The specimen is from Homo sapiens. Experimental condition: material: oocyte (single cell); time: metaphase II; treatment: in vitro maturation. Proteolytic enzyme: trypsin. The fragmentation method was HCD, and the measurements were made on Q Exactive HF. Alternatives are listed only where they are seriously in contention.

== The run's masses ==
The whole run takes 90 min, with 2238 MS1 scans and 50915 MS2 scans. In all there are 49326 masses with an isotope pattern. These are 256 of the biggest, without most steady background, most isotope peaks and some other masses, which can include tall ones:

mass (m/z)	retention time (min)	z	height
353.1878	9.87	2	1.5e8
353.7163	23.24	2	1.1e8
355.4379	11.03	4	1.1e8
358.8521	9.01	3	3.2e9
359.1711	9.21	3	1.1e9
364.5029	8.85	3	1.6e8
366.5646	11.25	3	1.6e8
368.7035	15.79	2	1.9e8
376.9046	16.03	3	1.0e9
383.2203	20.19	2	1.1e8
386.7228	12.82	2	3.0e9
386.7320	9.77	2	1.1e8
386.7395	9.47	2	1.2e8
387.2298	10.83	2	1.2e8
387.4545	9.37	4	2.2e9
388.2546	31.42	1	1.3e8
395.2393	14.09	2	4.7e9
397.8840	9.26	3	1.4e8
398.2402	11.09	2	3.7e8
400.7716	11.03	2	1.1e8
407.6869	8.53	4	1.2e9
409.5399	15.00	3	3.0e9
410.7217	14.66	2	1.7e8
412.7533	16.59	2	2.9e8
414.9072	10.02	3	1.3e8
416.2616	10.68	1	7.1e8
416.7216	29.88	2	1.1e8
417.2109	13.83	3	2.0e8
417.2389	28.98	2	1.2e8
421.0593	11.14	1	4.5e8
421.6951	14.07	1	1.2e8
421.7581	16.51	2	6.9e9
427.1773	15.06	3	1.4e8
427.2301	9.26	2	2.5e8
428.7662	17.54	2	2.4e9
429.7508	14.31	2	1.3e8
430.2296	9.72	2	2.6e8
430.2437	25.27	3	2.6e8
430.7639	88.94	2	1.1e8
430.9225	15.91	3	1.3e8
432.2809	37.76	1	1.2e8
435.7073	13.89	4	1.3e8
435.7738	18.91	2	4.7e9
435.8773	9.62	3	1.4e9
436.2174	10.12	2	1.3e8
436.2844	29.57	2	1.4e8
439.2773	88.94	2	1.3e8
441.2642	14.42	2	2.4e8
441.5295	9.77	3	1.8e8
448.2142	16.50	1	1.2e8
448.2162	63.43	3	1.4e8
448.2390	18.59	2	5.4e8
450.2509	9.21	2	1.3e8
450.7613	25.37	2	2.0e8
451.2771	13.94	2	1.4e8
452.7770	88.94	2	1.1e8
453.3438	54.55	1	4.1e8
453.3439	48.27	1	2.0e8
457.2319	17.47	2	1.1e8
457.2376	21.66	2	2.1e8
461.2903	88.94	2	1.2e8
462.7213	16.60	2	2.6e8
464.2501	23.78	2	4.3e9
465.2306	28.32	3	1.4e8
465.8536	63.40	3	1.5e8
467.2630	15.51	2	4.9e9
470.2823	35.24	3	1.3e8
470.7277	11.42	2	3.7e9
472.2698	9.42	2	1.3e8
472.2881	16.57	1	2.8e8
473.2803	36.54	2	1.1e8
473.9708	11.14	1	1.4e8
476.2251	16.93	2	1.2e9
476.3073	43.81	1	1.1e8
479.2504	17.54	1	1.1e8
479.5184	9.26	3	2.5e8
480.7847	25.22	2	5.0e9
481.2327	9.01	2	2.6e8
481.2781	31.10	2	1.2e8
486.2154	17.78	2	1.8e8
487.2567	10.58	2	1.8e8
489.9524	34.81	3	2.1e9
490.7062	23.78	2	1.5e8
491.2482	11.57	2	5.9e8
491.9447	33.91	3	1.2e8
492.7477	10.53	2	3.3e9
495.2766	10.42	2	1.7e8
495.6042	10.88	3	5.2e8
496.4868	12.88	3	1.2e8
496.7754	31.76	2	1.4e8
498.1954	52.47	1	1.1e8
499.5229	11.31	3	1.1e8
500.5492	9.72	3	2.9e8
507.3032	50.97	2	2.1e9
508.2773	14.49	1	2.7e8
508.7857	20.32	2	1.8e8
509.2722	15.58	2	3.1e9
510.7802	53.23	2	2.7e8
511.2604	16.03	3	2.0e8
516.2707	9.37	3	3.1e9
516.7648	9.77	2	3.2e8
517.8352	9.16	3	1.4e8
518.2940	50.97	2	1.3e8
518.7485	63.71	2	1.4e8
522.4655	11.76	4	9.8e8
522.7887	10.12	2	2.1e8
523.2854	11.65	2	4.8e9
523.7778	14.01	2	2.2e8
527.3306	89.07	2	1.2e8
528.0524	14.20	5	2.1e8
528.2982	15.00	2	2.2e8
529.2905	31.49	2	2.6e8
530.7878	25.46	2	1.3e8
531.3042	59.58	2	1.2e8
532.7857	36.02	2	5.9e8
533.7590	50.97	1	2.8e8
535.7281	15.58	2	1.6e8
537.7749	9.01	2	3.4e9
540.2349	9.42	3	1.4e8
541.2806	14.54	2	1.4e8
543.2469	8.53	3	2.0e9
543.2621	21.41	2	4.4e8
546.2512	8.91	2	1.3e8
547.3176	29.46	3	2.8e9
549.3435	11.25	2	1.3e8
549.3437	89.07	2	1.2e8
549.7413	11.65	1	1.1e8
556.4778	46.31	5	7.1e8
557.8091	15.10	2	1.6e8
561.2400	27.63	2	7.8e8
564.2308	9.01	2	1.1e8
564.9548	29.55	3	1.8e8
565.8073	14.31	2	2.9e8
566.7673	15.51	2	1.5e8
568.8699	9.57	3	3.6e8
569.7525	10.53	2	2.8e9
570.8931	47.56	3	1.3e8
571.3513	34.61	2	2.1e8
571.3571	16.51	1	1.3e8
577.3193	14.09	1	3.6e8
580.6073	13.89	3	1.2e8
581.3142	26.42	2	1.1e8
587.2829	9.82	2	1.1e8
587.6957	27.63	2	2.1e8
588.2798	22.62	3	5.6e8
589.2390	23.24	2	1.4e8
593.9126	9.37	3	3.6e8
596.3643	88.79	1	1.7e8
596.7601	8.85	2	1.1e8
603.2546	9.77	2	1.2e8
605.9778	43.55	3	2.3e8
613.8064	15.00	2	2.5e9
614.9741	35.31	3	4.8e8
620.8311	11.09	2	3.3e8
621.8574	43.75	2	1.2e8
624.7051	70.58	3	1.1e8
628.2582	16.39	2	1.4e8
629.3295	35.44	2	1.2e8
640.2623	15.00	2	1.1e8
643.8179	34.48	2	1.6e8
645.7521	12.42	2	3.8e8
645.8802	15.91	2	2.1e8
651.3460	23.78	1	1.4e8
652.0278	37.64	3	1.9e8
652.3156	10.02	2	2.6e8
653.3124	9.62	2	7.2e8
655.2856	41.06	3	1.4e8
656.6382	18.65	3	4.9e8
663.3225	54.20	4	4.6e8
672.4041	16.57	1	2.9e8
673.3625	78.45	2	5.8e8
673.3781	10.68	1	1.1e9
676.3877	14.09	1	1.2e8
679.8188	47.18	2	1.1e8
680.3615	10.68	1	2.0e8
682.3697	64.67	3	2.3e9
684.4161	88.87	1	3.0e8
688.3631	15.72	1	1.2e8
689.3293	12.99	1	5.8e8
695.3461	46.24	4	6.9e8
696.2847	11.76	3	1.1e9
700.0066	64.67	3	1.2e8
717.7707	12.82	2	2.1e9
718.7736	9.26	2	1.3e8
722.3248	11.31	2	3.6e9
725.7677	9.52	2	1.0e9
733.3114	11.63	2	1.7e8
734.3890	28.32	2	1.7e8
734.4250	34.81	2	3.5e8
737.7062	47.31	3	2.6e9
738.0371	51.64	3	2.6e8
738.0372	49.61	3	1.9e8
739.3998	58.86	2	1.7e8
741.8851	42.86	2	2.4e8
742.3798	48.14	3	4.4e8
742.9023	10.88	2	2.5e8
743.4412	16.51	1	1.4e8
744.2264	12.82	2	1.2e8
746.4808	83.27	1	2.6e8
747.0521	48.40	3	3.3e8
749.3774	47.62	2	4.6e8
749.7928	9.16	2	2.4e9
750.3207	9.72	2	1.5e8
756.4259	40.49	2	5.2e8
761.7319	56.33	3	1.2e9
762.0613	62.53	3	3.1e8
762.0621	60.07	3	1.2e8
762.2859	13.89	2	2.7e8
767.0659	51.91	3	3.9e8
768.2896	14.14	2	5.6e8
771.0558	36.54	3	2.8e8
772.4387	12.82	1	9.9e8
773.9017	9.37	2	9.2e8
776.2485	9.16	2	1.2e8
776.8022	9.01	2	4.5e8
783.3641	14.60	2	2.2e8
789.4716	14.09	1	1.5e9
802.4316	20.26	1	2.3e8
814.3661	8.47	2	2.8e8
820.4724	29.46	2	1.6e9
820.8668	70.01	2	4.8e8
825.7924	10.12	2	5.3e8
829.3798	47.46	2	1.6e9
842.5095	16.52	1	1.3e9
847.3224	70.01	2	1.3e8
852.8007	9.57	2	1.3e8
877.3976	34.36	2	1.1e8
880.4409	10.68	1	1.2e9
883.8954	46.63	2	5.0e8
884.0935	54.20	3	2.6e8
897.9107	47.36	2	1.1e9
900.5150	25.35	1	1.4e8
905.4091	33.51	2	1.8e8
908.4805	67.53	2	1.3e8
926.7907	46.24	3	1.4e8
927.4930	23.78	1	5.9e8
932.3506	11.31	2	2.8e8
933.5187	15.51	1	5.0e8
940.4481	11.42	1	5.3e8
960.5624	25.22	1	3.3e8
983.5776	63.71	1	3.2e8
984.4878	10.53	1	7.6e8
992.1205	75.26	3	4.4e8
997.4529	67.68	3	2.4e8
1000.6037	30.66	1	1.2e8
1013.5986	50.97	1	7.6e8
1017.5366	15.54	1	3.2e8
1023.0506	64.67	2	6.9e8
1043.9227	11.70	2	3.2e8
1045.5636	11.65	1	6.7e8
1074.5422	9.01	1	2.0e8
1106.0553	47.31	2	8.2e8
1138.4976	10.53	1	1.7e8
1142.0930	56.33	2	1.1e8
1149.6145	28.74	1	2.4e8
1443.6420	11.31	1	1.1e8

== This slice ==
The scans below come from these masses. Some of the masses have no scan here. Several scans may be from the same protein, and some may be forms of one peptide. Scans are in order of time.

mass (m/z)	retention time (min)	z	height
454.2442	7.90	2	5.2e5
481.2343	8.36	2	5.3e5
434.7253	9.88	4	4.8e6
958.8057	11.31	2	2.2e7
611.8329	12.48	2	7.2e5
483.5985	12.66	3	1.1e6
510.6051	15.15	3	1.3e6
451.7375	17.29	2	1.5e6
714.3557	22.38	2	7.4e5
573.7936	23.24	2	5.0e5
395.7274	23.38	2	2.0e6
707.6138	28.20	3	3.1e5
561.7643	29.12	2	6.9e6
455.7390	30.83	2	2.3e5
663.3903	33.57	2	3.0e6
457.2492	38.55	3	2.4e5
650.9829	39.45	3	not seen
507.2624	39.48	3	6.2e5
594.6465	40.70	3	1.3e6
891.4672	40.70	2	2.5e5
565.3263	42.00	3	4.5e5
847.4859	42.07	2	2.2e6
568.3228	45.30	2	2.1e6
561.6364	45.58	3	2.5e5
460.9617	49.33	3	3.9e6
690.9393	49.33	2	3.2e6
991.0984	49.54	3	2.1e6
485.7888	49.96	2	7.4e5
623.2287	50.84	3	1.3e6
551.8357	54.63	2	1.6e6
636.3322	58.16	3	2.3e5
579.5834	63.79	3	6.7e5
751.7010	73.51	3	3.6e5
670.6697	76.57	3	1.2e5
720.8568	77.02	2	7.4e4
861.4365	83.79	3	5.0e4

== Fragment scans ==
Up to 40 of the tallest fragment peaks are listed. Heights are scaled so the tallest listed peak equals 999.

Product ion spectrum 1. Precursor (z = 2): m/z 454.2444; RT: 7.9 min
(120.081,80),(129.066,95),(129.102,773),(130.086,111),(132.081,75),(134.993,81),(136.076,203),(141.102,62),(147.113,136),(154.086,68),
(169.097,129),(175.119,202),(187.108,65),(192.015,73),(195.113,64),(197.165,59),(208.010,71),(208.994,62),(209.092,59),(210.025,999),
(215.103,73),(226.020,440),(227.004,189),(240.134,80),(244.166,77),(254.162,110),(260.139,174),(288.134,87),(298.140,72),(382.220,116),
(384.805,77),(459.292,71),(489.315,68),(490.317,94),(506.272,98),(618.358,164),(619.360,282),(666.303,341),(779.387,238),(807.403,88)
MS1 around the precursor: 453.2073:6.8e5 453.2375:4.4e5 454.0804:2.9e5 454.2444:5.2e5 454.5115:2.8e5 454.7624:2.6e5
Ranked matches:
1) KLC[Carbamidomethyl]AYPR | 0.99
Identified fragments:
y5 666.303
y6 779.387
immonium Y 136.076
y1 175.119
y2-H2O 254.162
y4 506.272

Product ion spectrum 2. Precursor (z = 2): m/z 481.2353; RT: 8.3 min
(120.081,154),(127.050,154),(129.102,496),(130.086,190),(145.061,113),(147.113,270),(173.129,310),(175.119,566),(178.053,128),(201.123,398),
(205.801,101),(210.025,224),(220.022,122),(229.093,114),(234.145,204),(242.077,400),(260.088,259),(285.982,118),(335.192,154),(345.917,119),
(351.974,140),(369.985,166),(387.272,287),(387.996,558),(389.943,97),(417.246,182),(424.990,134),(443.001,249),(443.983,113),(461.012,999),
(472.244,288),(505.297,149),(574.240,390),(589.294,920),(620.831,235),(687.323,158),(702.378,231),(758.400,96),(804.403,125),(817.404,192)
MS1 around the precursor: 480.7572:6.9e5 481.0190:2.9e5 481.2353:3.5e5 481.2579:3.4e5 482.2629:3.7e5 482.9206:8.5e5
Ranked matches:
1) GSDIGDNGVK | 0.99
Identified fragments:
y6 589.294
y1-H2O 129.102
b3-H2O 242.077
y1 147.113
b3 260.088
y7 702.378
y8 817.404
y1-NH3 130.086
y4 417.246
b2-H2O 127.050
b2 145.061
Another precursor seems to contribute: RAAC[Carbamidomethyl]DLVR (2+, m/z 480.76): y1 175.119, y3 387.272, b5 574.240, b6 687.323, y7 804.403

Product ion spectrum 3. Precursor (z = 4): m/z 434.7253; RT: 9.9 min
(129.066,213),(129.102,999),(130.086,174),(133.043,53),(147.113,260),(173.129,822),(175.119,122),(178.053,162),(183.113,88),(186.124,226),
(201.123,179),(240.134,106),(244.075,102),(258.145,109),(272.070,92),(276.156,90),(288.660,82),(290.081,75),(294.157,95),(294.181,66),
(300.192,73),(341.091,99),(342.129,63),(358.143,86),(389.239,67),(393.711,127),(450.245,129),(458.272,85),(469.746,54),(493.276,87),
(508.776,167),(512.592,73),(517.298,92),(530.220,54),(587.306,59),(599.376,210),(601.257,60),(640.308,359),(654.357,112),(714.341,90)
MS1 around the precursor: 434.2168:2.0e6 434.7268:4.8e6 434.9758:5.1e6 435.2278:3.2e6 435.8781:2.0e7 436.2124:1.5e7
Ranked matches:
1) SLAGKPEDFHHGIAEK | 0.90
Identified fragments:
y1-H2O 129.102
a2 173.129
y11(2+) 640.308
y1 147.113
b2 201.123
y1-NH3 130.086
y6 654.357
y2-H2O 258.145
y5 517.298
y2 276.156
b2-H2O 183.113
y14(3+) 512.592
int(PED) 342.129
y8(2+) 469.746

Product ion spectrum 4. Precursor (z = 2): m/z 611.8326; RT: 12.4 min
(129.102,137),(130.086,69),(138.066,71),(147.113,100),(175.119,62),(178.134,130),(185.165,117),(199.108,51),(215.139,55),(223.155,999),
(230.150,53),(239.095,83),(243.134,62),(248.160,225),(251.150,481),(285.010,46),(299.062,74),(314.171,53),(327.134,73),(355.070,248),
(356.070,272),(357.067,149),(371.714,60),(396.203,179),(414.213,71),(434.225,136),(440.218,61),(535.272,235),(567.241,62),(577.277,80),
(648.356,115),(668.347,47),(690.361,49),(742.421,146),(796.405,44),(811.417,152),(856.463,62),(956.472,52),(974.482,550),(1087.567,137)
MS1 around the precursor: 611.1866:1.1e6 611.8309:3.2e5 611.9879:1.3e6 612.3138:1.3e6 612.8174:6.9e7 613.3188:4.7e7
Ranked matches:
1) IEALQLHENR | 0.90
Identified fragments:
b2 243.134
y1 175.119
a2 215.139
b3 314.171
y5 668.347
y6 796.405

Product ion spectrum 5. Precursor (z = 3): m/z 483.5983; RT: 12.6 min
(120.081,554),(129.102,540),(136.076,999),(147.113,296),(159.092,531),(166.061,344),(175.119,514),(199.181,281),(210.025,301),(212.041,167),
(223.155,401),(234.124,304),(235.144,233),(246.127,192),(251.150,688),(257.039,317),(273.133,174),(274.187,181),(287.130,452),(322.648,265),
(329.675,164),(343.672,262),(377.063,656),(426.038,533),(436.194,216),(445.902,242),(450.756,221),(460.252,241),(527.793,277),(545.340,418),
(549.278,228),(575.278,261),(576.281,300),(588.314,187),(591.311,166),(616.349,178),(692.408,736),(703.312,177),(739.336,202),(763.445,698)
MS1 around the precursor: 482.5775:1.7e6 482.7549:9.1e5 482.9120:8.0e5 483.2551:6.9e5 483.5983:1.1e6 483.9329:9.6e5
Ranked matches:
1) LHGSPGHAFTLVGR | 0.99
Identified fragments:
y6 692.408
y7 763.445
b2 251.150
immonium F 120.081
y1 175.119
y5 545.340
a2 223.155
y10(2+) 527.793
b7(2+) 343.672
y13(3+) 445.902
b6 549.278
y8(2+) 450.756
y12-NH3(2+) 591.311

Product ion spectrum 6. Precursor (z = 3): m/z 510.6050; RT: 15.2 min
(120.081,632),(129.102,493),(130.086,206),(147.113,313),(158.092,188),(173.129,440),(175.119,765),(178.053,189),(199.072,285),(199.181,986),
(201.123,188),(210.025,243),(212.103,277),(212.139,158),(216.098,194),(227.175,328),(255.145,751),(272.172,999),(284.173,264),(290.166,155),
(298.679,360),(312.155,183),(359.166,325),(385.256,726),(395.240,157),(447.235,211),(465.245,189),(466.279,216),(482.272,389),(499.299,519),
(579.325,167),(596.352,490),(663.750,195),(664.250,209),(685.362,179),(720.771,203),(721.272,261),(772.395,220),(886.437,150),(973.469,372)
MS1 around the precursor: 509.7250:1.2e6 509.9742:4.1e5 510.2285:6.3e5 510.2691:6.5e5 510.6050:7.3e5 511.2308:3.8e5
Ranked matches:
1) LLESISNSSSNIHK via the M+1 peak | 0.99
Identified fragments:
a2 199.181
y1-H2O 129.102
y9 973.469
b2 227.175
y1 147.113
y2 284.173
y7 772.395
y1-NH3 130.086
y6 685.362
y8 886.437

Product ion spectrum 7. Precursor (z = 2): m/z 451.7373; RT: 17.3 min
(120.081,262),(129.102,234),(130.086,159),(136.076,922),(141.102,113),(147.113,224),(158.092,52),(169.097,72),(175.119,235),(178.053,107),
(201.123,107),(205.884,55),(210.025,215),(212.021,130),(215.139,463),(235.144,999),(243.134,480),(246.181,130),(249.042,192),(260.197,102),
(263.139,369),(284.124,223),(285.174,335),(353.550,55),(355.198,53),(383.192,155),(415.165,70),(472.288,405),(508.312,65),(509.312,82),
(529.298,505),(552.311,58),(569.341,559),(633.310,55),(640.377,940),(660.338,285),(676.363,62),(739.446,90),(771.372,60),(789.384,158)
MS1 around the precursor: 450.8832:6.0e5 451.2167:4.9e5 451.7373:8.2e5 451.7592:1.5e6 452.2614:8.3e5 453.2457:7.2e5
Ranked matches:
1) IEMPGEVK | 0.99
Identified fragments:
y5 529.298
b2 243.134
a2 215.139
y6 660.338
y1-H2O 129.102
y1 147.113
int(PGE) 284.124
y1-NH3 130.086
y7 789.384
int(PGEV) 383.192
y2 246.181
int(EMPG) 415.165
y7-H2O 771.372
Another precursor seems to contribute: YVAPPSLR (2+, m/z 451.76): y1 175.119, b2 263.139, y4 472.288, y5 569.341, y6 640.377, y7 739.446

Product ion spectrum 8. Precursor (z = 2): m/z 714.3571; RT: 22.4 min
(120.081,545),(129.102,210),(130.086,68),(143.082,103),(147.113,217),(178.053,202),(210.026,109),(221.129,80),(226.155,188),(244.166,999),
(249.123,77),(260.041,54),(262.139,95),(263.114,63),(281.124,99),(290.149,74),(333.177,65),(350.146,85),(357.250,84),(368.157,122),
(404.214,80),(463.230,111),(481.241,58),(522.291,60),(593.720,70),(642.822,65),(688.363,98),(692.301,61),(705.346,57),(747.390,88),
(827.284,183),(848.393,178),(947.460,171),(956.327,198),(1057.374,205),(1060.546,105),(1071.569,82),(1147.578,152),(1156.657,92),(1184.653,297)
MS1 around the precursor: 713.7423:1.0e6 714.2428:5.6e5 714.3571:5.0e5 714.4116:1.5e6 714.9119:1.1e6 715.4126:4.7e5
Ranked matches:
1) [Acetyl]-THSLVC[Carbamidomethyl]PETVSR | 0.90
Identified fragments:
y7 848.393
y8 947.460
y10 1147.578
b3 368.157
b4-H2O 463.230
y9 1060.546
b2 281.124
y6 688.363
b3-H2O 350.146
y11(2+) 642.822
b2-H2O 263.114
b4 481.241
precursor-H2O(2+) 705.346

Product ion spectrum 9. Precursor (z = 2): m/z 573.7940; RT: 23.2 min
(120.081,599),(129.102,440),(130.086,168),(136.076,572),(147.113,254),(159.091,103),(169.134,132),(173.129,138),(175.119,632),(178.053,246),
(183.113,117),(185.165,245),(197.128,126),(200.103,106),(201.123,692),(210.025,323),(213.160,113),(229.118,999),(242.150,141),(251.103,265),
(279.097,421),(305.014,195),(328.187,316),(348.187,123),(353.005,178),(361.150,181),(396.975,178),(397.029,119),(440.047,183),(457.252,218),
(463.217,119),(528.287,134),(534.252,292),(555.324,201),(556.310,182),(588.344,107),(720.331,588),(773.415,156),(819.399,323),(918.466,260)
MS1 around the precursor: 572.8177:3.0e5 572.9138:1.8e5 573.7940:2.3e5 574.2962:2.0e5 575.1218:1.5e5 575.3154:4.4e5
Ranked matches:
1) VEVVWADNSK | 0.99
Identified fragments:
b2 229.118
a2 201.123
y6 720.331
y1-H2O 129.102
y7 819.399
b3 328.187
y5 534.252
y8 918.466
y1 147.113
y1-NH3 130.086
y3 348.187
y4 463.217
immonium W 159.091

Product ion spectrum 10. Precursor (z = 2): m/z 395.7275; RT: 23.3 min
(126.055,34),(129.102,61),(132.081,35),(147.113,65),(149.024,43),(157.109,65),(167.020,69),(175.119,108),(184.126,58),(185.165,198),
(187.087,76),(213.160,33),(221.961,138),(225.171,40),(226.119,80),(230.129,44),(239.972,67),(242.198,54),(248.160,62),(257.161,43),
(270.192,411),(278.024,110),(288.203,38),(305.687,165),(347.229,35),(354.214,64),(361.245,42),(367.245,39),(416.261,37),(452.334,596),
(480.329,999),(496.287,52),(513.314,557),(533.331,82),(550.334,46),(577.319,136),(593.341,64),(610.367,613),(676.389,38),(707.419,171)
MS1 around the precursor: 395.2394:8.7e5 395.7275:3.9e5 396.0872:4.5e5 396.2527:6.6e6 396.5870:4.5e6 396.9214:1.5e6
Ranked matches:
1) AWSVSLK | 0.90
Identified fragments:
y5 533.331
y1 147.113
y1-H2O 129.102
a2 230.129
y3 347.229
Another precursor seems to contribute: RLPLPPPQIR (3+, m/z 396.25): y1 175.119, b2 270.192, y2 288.203, b3 367.245, y3 416.261, b4 480.329, y4 513.314, y5 610.367, y6 707.419

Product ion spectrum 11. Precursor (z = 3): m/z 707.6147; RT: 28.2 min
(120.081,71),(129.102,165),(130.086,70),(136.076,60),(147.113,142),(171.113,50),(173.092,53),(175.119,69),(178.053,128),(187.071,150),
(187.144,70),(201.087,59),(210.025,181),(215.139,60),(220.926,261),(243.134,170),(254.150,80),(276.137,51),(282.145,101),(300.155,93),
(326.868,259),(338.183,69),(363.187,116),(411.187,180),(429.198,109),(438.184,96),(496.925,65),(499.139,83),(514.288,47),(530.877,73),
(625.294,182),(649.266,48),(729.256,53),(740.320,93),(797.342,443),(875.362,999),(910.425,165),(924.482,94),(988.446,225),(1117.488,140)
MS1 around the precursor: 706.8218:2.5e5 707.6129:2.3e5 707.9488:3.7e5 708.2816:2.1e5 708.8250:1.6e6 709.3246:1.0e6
Ranked matches:
1) AGETQEDQEAVLGDGTEYR, carrying an iron(III) ion in place of three protons (+52.911 Da) at an undetermined site | 0.40
Identified fragments:
y7 797.342
y5 625.294
y8 910.425
y6 740.320
y2 338.183
y1 175.119
immonium Y 136.076

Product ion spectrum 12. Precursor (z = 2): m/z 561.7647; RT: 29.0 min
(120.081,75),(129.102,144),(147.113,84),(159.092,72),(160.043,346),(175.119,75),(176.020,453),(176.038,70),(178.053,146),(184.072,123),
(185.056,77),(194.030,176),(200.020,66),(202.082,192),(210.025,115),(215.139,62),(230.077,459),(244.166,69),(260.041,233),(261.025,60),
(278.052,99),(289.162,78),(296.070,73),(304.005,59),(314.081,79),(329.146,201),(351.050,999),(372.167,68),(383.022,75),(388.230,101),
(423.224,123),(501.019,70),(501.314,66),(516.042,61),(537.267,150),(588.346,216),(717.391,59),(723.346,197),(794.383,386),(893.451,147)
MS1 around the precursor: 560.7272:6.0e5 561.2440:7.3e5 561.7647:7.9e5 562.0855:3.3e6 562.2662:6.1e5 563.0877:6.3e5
Ranked matches:
1) NDVAWNFEK | 0.99
Identified fragments:
b2 230.077
y6 794.383
b3 329.146
y5 723.346
a2 202.082
y4 537.267
y7 893.451
y1-H2O 129.102
y3 423.224
y1 147.113
immonium F 120.081
immonium W 159.092
int(AWN) 372.167

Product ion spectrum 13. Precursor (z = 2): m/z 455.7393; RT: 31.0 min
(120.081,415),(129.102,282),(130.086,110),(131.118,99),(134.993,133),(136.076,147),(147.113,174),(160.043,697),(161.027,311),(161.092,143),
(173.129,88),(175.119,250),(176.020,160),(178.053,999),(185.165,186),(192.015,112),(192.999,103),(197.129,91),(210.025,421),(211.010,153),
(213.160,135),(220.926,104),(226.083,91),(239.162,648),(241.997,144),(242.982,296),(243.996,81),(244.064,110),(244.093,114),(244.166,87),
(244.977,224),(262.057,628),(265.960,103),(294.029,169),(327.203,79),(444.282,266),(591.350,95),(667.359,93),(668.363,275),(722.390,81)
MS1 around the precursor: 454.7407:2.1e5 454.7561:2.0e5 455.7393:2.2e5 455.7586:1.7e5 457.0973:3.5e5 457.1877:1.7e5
Ranked matches:
1) TSMFPSLK | 0.90
Identified fragments:
immonium F 120.081
y1-H2O 129.102
y4 444.282
y1 147.113
a2 161.092
y1-NH3 130.086
y5 591.350
y6 722.390

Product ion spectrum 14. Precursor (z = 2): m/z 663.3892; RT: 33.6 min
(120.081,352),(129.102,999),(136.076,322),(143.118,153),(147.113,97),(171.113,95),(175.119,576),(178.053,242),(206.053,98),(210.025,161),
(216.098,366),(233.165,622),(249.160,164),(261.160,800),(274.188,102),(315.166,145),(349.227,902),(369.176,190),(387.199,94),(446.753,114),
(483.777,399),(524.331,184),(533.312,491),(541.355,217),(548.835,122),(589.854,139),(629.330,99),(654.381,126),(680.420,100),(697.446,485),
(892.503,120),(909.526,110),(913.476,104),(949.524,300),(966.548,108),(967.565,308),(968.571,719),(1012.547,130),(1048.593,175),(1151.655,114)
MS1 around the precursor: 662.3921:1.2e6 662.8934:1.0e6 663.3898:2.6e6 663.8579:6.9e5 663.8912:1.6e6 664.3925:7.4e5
Ranked matches:
1) FLVGPDGVPLRR | 0.99
Identified fragments:
y6(2+) 349.227
b2 261.160
a2 233.165
y1 175.119
y10(2+) 533.312
y6 697.446
y9(2+) 483.777
immonium F 120.081
y9-NH3 949.524
y4 541.355
int(VGPD) 369.176
y4-NH3 524.331
y10-NH3 1048.593
y11(2+) 589.854
precursor-H2O(2+) 654.381
y8-NH3 892.503
y8-NH3(2+) 446.753
b11 1151.655
y8 909.526
y9 966.548
y6-NH3 680.420
b6 629.330

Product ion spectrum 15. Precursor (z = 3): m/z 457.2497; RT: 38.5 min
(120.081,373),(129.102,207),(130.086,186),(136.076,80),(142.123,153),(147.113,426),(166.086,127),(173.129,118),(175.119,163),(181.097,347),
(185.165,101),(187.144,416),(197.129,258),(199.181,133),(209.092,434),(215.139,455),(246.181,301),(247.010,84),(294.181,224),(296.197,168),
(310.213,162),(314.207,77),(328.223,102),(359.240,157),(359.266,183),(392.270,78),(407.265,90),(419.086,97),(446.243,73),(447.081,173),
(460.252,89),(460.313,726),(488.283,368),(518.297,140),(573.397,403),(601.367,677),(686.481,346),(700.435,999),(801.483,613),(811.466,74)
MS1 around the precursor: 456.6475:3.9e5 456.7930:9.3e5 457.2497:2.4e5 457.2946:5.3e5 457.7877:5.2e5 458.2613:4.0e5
Ranked matches:
1) KLC[Carbamidomethyl]FSVQNVFK | 0.90
Identified fragments:
y1 147.113
immonium F 120.081
y3(2+) 197.129
y2 294.181
y1-H2O 129.102
y1-NH3 130.086
Another precursor seems to contribute: ITVLEALR (2+, m/z 457.79): y1 175.119, b2 215.139, b3 314.207, y3 359.240, y4 488.283, y5 601.367, y6 700.435, y7 801.483

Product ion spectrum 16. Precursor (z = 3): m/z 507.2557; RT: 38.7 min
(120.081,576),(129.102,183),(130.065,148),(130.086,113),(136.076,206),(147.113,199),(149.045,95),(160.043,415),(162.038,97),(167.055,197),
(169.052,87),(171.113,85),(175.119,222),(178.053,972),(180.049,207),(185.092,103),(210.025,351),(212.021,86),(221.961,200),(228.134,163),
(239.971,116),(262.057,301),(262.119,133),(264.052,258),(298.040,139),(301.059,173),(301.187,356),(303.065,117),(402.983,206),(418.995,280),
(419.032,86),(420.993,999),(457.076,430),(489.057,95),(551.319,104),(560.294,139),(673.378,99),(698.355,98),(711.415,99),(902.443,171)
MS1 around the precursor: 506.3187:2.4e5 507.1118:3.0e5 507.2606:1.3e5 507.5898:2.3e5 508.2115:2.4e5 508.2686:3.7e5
Ranked matches:
1) FNFPAAYFIHHR | 0.45
2) VDAISAEC[Carbamidomethyl]PSLQTK via the M+1 peak | 0.10
More than one sequence is compatible with the scan.
Identified fragments, taking the likeliest candidate:
immonium F 120.081
y1 175.119
immonium Y 136.076
b2 262.119

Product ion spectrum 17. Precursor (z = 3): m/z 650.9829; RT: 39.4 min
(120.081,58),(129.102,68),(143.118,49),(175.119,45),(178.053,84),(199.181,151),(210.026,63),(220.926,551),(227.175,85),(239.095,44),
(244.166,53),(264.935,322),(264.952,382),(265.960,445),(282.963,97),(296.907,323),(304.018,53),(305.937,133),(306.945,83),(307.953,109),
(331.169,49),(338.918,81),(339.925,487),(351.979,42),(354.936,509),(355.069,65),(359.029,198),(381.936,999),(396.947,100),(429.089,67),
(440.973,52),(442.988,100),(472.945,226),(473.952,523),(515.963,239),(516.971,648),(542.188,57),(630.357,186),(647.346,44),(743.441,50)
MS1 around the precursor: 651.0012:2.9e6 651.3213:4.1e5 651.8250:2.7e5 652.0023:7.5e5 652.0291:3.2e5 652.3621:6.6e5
Ranked matches:
1) GVNSSDPVLC[Carbamidomethyl]FQATQTAR | 0.60
Identified fragments:
a2 129.102
immonium F 120.081
y1 175.119
y6 647.346

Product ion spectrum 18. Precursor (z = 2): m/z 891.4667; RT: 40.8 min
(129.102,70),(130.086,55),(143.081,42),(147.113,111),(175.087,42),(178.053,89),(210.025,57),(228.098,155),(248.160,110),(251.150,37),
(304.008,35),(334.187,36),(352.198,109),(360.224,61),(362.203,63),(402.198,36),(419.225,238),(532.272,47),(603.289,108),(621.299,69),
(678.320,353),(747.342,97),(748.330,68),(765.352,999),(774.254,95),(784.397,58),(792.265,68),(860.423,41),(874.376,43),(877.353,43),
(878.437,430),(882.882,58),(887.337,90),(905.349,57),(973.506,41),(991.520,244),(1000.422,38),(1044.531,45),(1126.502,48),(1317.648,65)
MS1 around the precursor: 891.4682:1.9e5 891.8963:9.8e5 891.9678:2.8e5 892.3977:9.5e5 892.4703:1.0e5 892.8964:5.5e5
Ranked matches:
1) LTHLC[Carbamidomethyl]LADNVLGDGGVK | 0.90
Identified fragments:
y1 147.113
b3 352.198
y1-H2O 129.102
y13 1317.648
y4 360.224
y15(2+) 784.397
y1-NH3 130.086
y6 532.272
y11 1044.531
b3-H2O 334.187

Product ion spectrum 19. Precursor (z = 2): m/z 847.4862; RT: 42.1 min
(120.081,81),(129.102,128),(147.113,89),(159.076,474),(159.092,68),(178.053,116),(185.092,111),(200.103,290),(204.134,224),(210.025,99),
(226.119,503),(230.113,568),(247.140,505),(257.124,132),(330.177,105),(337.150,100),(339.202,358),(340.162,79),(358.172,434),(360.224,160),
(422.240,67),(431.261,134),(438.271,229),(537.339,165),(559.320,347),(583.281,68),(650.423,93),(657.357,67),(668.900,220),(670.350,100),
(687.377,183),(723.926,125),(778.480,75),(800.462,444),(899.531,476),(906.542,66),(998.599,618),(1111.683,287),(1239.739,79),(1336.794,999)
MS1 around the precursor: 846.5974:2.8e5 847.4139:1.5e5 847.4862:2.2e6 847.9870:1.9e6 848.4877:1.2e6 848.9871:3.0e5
Ranked matches:
1) TGAQPQIVVLQGAAGVGK | 0.99
Identified fragments:
y14 1336.794
y11 998.599
b3 230.113
int(QP) 226.119
y10 899.531
b2 159.076
y9 800.462
b4 358.172
int(PQI) 339.202
y7 559.320
int(AQ) 200.103
y12 1111.683
int(PQIV) 438.271
y2 204.134
y14(2+) 668.900
y8 687.377
int(PQIVV) 537.339
y4 360.224
y5 431.261
int(GAQ) 257.124
y1-H2O 129.102
a4 330.177
y8-NH3 670.350
int(PQIVVL) 650.423
y1 147.113
b4-H2O 340.162
y13 1239.739
b6 583.281

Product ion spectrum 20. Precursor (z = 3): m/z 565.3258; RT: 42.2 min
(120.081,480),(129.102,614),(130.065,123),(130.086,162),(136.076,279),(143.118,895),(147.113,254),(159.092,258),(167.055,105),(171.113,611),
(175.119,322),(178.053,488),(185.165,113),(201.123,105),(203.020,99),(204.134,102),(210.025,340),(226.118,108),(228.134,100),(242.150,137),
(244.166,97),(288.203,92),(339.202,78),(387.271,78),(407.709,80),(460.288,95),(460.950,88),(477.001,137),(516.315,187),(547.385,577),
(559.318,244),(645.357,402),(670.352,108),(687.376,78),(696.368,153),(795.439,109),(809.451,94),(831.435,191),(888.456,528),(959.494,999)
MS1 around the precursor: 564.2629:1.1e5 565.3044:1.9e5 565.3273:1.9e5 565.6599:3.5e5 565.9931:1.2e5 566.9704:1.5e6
Same neutral mass as scan 19, at another charge and at about the same time. Shared peaks include scan 19's y1, y2, y7 and y8.
Ranked matches:
1) TGAQPQIVVLQGAAGVGK | 0.90
Identified fragments:
y1-H2O 129.102
y1 147.113
y7 559.318
y1-NH3 130.086
b7 696.368
b8 795.439
y8-NH3 670.352
y2 204.134
y8 687.376

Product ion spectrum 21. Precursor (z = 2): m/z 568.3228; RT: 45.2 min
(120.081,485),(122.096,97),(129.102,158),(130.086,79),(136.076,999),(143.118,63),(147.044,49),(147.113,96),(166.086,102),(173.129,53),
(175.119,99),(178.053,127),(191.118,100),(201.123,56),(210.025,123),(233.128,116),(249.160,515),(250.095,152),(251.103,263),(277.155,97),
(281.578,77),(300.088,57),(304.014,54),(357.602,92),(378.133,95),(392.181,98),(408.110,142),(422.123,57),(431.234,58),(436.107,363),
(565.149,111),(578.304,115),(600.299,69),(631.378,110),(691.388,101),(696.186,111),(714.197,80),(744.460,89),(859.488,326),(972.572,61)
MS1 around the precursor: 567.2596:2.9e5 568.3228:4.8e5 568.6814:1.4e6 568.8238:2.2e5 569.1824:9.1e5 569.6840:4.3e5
Ranked matches:
1) YLDLSANVLK | 0.99
Identified fragments:
immonium Y 136.076
a2 249.160
y8 859.488
y1-H2O 129.102
y6 631.378
b3 392.181
b2 277.155
y1 147.113
y7 744.460
y1-NH3 130.086
y9 972.572
int(LS) 201.123
int(LS-CO) 173.129

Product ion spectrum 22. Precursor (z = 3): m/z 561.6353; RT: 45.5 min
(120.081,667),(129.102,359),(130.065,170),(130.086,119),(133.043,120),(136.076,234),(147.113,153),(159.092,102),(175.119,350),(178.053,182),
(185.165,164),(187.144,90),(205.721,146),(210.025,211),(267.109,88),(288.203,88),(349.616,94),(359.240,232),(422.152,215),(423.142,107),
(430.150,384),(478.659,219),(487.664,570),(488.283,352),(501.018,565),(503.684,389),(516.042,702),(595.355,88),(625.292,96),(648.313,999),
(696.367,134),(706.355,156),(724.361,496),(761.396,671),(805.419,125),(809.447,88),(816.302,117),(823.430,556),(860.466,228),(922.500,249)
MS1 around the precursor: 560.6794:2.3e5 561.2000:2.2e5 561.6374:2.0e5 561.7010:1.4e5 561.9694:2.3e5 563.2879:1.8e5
Ranked matches:
1) TLDHTGVVVLC[Carbamidomethyl]EALR | 0.99
Identified fragments:
y5 648.313
y6 761.396
b8 823.430
b7 724.361
y4 488.283
y1 175.119
b9 922.500
y3 359.240
y7 860.466
b7-H2O 706.355
a7 696.367
b8-H2O 805.419
immonium C(cam) 133.043
b6 625.292
a2 187.144
y2 288.203

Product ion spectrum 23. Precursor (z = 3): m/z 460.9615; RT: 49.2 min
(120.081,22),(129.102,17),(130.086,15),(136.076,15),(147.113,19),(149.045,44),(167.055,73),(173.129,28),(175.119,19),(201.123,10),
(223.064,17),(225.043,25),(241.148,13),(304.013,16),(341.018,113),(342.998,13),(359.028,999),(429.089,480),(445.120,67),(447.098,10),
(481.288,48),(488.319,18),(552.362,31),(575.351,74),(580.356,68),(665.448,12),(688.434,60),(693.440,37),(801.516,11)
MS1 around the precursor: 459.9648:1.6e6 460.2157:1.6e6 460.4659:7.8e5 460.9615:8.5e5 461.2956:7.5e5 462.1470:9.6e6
Ranked matches:
1) RPVQVLLSSLLR | 0.90
Identified fragments:
y5 575.351
b5 580.356
y6 688.434
b4 481.288
b6 693.440
a5 552.362
y1 175.119
y4 488.319
b4(2+) 241.148
a6 665.448
y7 801.516

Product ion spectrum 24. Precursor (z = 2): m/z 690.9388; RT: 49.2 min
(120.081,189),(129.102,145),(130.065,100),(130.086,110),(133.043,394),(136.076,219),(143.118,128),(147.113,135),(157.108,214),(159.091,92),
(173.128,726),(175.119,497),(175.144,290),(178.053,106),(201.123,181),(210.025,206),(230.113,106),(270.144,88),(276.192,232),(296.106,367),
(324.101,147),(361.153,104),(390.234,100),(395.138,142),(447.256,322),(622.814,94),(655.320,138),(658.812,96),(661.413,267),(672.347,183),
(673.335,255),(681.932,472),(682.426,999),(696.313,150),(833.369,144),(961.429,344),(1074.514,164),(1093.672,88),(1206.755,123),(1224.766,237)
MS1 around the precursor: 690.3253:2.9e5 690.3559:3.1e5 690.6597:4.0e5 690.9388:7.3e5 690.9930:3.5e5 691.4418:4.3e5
Ranked matches:
1) RPVQVLLSSLLR | 0.90
Identified fragments:
precursor-NH3(2+) 682.426
y1 175.119
precursor-H2O(2+) 681.932
y11 1224.766
y1-H2O 157.108
b11 1206.755
b10 1093.672

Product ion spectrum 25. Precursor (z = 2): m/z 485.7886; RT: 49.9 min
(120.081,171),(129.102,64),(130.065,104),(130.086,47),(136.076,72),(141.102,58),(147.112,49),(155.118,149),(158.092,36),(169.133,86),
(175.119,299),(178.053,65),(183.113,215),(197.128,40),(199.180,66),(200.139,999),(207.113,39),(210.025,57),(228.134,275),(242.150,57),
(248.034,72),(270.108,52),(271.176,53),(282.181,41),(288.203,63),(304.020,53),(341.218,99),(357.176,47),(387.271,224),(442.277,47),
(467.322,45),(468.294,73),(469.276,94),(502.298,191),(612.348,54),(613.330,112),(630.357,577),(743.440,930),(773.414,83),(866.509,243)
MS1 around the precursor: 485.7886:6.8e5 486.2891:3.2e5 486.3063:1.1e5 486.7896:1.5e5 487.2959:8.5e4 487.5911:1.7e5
Ranked matches:
1) NLLQDVLR | 0.99
Identified fragments:
a2 200.139
y6 743.440
y5 630.357
y1 175.119
b2 228.134
y3 387.271
y4 502.298
y5-NH3 613.330
b3 341.218
b4 469.276
y2 288.203
int(LQ) 242.150
y5-H2O 612.348
y2-NH3 271.176
int(LQD) 357.176
y1-NH3 158.092

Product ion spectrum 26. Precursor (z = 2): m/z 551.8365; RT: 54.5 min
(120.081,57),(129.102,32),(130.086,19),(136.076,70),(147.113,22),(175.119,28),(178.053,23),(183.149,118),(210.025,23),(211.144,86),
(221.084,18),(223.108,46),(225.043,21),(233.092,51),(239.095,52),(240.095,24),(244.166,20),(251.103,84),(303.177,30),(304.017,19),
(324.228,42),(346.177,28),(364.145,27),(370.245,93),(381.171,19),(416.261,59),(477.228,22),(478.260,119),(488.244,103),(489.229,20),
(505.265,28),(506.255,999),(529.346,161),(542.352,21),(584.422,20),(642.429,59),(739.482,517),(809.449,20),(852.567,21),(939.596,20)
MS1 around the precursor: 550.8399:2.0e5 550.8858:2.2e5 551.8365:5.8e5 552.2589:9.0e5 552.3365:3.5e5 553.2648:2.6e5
Ranked matches:
1) YSIPIILAGR | 0.99
Identified fragments:
y7 739.482
y5 529.346
y7(2+) 370.245
b2 251.103
immonium Y 136.076
y6 642.429
y4 416.261
b2-H2O 233.092
a2 223.108
int(IPI) 324.228
y3 303.177
y1 175.119
b3-H2O 346.177
y8 852.567
y9 939.596

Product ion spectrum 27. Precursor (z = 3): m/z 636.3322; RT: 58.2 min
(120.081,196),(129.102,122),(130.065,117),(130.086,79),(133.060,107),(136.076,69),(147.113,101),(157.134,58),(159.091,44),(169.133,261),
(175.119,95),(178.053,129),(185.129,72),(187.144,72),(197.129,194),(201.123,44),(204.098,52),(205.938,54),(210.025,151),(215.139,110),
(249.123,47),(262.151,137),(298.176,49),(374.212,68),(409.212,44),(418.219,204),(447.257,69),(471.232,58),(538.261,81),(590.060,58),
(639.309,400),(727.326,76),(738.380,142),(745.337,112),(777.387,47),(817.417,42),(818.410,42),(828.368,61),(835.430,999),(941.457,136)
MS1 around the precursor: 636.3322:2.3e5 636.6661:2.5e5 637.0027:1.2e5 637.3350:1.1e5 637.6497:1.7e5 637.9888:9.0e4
Ranked matches:
1) LATQSN[Deamidated]EITIPVTFESR | 0.85
2) LATQ[Deamidated]SNEITIPVTFESR | 0.10
Localization is not certain.
Identified fragments, taking the likeliest candidate:
y7 835.430
y5 639.309
int(PV-CO) 169.133
y7(2+) 418.219
immonium F 120.081
int(PV) 197.129
y6 738.380
y2 262.151
b9-H2O 941.457
b7 745.337
int(IT) 215.139
y1 175.119
y4 538.261
b7-H2O 727.326
b2 185.129
int(IT-CO) 187.144
a2 157.134
int(PVT) 298.176
int(TF) 249.123
y7-H2O(2+) 409.212
int(VT) 201.123
y7-NH3 818.410
y7-H2O 817.417

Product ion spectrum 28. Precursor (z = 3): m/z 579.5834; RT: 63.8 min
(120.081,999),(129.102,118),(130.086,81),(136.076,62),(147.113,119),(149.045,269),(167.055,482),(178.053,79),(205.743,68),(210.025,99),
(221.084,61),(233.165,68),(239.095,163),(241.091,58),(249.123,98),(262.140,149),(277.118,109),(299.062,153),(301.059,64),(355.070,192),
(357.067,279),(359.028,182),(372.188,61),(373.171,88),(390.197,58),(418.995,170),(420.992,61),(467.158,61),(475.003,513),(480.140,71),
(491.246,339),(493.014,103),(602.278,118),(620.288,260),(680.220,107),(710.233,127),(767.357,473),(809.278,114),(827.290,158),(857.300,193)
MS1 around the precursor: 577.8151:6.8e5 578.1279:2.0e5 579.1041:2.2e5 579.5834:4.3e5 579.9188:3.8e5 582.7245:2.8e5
Ranked matches:
1) AANSLEAFIFETQDK with an iron(III) ion in place of three protons (+52.911 Da); the site is not settled | 0.90
Identified fragments:
immonium F 120.081
y6 767.357
y4 491.246
y5 620.288
b8 857.300
y2 262.140
b7 710.233
y1 147.113
y5-H2O 602.278
y1-H2O 129.102
int(FE) 277.118
int(FE-CO) 249.123
y3-NH3 373.171
y1-NH3 130.086
y3-H2O 372.188
y3 390.197

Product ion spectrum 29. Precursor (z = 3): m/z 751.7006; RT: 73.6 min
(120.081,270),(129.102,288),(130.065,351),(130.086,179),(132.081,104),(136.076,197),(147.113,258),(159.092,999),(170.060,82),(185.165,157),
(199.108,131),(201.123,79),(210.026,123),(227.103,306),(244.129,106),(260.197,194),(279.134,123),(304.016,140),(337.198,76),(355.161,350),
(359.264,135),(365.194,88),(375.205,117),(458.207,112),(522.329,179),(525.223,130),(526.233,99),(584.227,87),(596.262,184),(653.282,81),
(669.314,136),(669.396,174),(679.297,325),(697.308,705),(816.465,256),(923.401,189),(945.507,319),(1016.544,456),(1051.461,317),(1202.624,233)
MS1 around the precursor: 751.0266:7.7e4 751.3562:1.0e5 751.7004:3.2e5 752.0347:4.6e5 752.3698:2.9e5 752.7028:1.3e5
Ranked matches:
1) LGGHC[Carbamidomethyl]ATPEQWAEFFYVLK | 0.99
Identified fragments:
immonium W 159.092
b7 697.308
y8 1016.544
int(PEQ) 355.161
b7-H2O 679.297
y7 945.507
b10 1051.461
int(PE) 227.103
y1-H2O 129.102
immonium F 120.081
y1 147.113
y6 816.465
y9 1202.624
immonium Y 136.076
y2 260.197
b9 923.401
b6 596.262
y4 522.329
y1-NH3 130.086
y5 669.396
a7 669.314
y3 359.264
int(TP) 199.108
b5 525.223
int(FFY) 458.207
b10(2+) 526.233
b4 365.194
a4 337.198

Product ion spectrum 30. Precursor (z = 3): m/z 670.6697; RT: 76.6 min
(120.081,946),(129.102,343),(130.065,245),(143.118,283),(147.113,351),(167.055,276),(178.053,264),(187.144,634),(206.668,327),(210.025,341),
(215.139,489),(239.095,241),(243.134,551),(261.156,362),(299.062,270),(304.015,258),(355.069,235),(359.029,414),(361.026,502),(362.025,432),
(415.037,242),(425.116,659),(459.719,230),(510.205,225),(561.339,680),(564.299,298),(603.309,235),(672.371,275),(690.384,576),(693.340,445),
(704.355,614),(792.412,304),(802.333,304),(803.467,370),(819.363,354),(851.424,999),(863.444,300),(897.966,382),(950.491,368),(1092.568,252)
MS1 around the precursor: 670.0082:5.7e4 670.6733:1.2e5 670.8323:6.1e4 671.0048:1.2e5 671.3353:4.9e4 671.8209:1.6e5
Ranked matches:
1) ANNSDFGLVAAVFTNDINK | 0.90
Identified fragments:
y7 851.424
immonium F 120.081
y6 704.355
y8 950.491
y2 261.156
b8 819.363
y1 147.113
y1-H2O 129.102
b8-NH3 802.333
y13-H2O(2+) 672.371
y10 1092.568
y5 603.309

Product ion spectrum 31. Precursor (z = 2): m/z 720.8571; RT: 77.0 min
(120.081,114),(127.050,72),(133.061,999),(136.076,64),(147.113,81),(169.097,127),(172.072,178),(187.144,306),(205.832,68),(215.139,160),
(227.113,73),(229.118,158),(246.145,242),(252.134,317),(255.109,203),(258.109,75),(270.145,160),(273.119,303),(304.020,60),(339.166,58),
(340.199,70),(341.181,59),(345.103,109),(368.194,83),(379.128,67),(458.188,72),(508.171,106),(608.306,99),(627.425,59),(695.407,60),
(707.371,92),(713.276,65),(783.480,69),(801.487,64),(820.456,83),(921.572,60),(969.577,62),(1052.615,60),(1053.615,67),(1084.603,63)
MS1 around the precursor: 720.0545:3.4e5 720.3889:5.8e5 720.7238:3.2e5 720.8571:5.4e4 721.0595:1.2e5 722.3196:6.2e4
Ranked matches:
1) C[Trioxidation]VQELLVANFEK | 0.35
Identified fragments:
immonium F 120.081
b4 508.171
y5 608.306
y6 707.371
y7 820.456
y1 147.113
b3 379.128

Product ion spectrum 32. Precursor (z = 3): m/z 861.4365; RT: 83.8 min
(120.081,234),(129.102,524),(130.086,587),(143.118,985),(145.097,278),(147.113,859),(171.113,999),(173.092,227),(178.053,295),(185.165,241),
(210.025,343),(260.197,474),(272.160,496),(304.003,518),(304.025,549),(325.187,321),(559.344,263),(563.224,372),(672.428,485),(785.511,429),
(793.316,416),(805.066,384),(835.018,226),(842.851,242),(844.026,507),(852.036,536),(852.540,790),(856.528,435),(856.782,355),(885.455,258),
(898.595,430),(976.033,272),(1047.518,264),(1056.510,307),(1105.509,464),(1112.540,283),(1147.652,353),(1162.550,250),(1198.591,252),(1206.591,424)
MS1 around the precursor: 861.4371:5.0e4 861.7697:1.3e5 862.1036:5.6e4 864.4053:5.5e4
Ranked matches:
1) VATAQDDITGDGTTSNVLIIGELLK and a calcium ion in place of two protons (+37.947 Da), position not fixed by the fragments | 0.40
Identified fragments:
b2 171.113
a2 143.118
y1 147.113
y1-NH3 130.086
y1-H2O 129.102
b3 272.160
y6 672.428
y2 260.197
y8 898.595
y7 785.511
y23(2+) 1206.591
b4-H2O 325.187
int(AT-CO) 145.097
y20-H2O(2+) 1047.518
y5 559.344
int(AT) 173.092

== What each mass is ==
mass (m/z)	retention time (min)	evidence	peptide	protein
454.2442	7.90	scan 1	KLC[Carbamidomethyl]AYPR	TEX264
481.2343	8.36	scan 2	GSDIGDNGVK	NLRP14
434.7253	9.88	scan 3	SLAGKPEDFHHGIAEK	NLRP14
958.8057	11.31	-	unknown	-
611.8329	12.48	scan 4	IEALQLHENR	KPNA7
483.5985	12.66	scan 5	LHGSPGHAFTLVGR	FCSK
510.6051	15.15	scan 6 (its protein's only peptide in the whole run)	LLESISNSSSNIHK via the M+1 peak	MAEL (rests on one peptide)
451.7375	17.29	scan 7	IEMPGEVK	ALDH1A2
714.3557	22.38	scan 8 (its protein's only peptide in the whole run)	[Acetyl]-THSLVC[Carbamidomethyl]PETVSR	NR2C2AP (rests on one peptide)
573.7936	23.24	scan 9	VEVVWADNSK	UBE2O
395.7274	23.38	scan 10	AWSVSLK	NLRP14
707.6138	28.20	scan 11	AGETQEDQEAVLGDGTEYR with an iron(III) ion in place of three protons (+52.911 Da) (unlocalised) (only a guess)	NLRP14, if the peptide is right
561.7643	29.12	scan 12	NDVAWNFEK	GPX1
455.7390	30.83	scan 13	TSMFPSLK	TBCE
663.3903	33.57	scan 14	FLVGPDGVPLRR	GPX1
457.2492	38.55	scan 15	KLC[Carbamidomethyl]FSVQNVFK	NLRP4
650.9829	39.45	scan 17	GVNSSDPVLC[Carbamidomethyl]FQATQTAR (uncertain)	KPNA7, if the peptide is right
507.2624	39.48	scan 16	FNFPAAYFIHHR (only a guess)	KSR1, if the peptide is right
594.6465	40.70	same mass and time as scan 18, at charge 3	LTHLC[Carbamidomethyl]LADNVLGDGGVK	NLRP14
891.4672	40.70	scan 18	LTHLC[Carbamidomethyl]LADNVLGDGGVK	NLRP14
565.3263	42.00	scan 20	TGAQPQIVVLQGAAGVGK	NLRP14
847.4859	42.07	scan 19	TGAQPQIVVLQGAAGVGK	NLRP14
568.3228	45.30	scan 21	YLDLSANVLK	NLRP4
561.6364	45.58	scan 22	TLDHTGVVVLC[Carbamidomethyl]EALR	NLRP4
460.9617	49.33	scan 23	RPVQVLLSSLLR	NLRP4
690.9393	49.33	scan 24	RPVQVLLSSLLR	NLRP4
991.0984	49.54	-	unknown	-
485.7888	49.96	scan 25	NLLQDVLR	FCSK
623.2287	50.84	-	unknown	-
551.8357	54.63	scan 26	YSIPIILAGR	DDX4
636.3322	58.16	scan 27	LATQSN[Deamidated]EITIPVTFESR (site uncertain)	HSPB1
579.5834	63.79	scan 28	AANSLEAFIFETQDK + an iron(III) ion in place of three protons (+52.911 Da) (site open)	HYOU1
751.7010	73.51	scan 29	LGGHC[Carbamidomethyl]ATPEQWAEFFYVLK	NLRP7
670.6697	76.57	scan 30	ANNSDFGLVAAVFTNDINK	ALDH1A2
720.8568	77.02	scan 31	C[Trioxidation]VQELLVANFEK (only a guess)	NLRP4, if the peptide is right
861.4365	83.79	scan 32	VATAQDDITGDGTTSNVLIIGELLK and a calcium ion in place of two protons (+37.947 Da), position not fixed by the fragments (only a guess)	CCT6A, if the peptide is right

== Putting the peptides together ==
- Scans 2, 3, 10, 18, 19 and 20: 5 peptides of NACHT, LRR and PYD domains-containing protein 14 (NLRP14, Q86W24). These scans cover residues 71-77, 142-157, 172-189, 738-747 and 845-861 of its 1093 residues. Scan 11 may belong here too.
- Scans 5 and 25: 2 peptides of L-fucose kinase (FCSK, Q8N0W3). These scans cover residues 429-442 and 940-947 of its 1084 residues.
- Scans 7 and 30: 2 peptides of Retinal dehydrogenase 2 (ALDH1A2, O94788). These scans cover residues 6-13 and 438-456 of its 518 residues.
- Scans 12 and 14: 2 peptides of Glutathione peroxidase 1 (GPX1, P07203). These scans cover residues 158-178 of its 203 residues.
- Scans 15, 21, 22, 23 and 24: 4 peptides of NACHT, LRR and PYD domains-containing protein 4 (NLRP4, Q96MN2). These scans cover residues 255-266, 601-611, 811-820 and 932-946 of its 994 residues. Scan 31 may belong here too.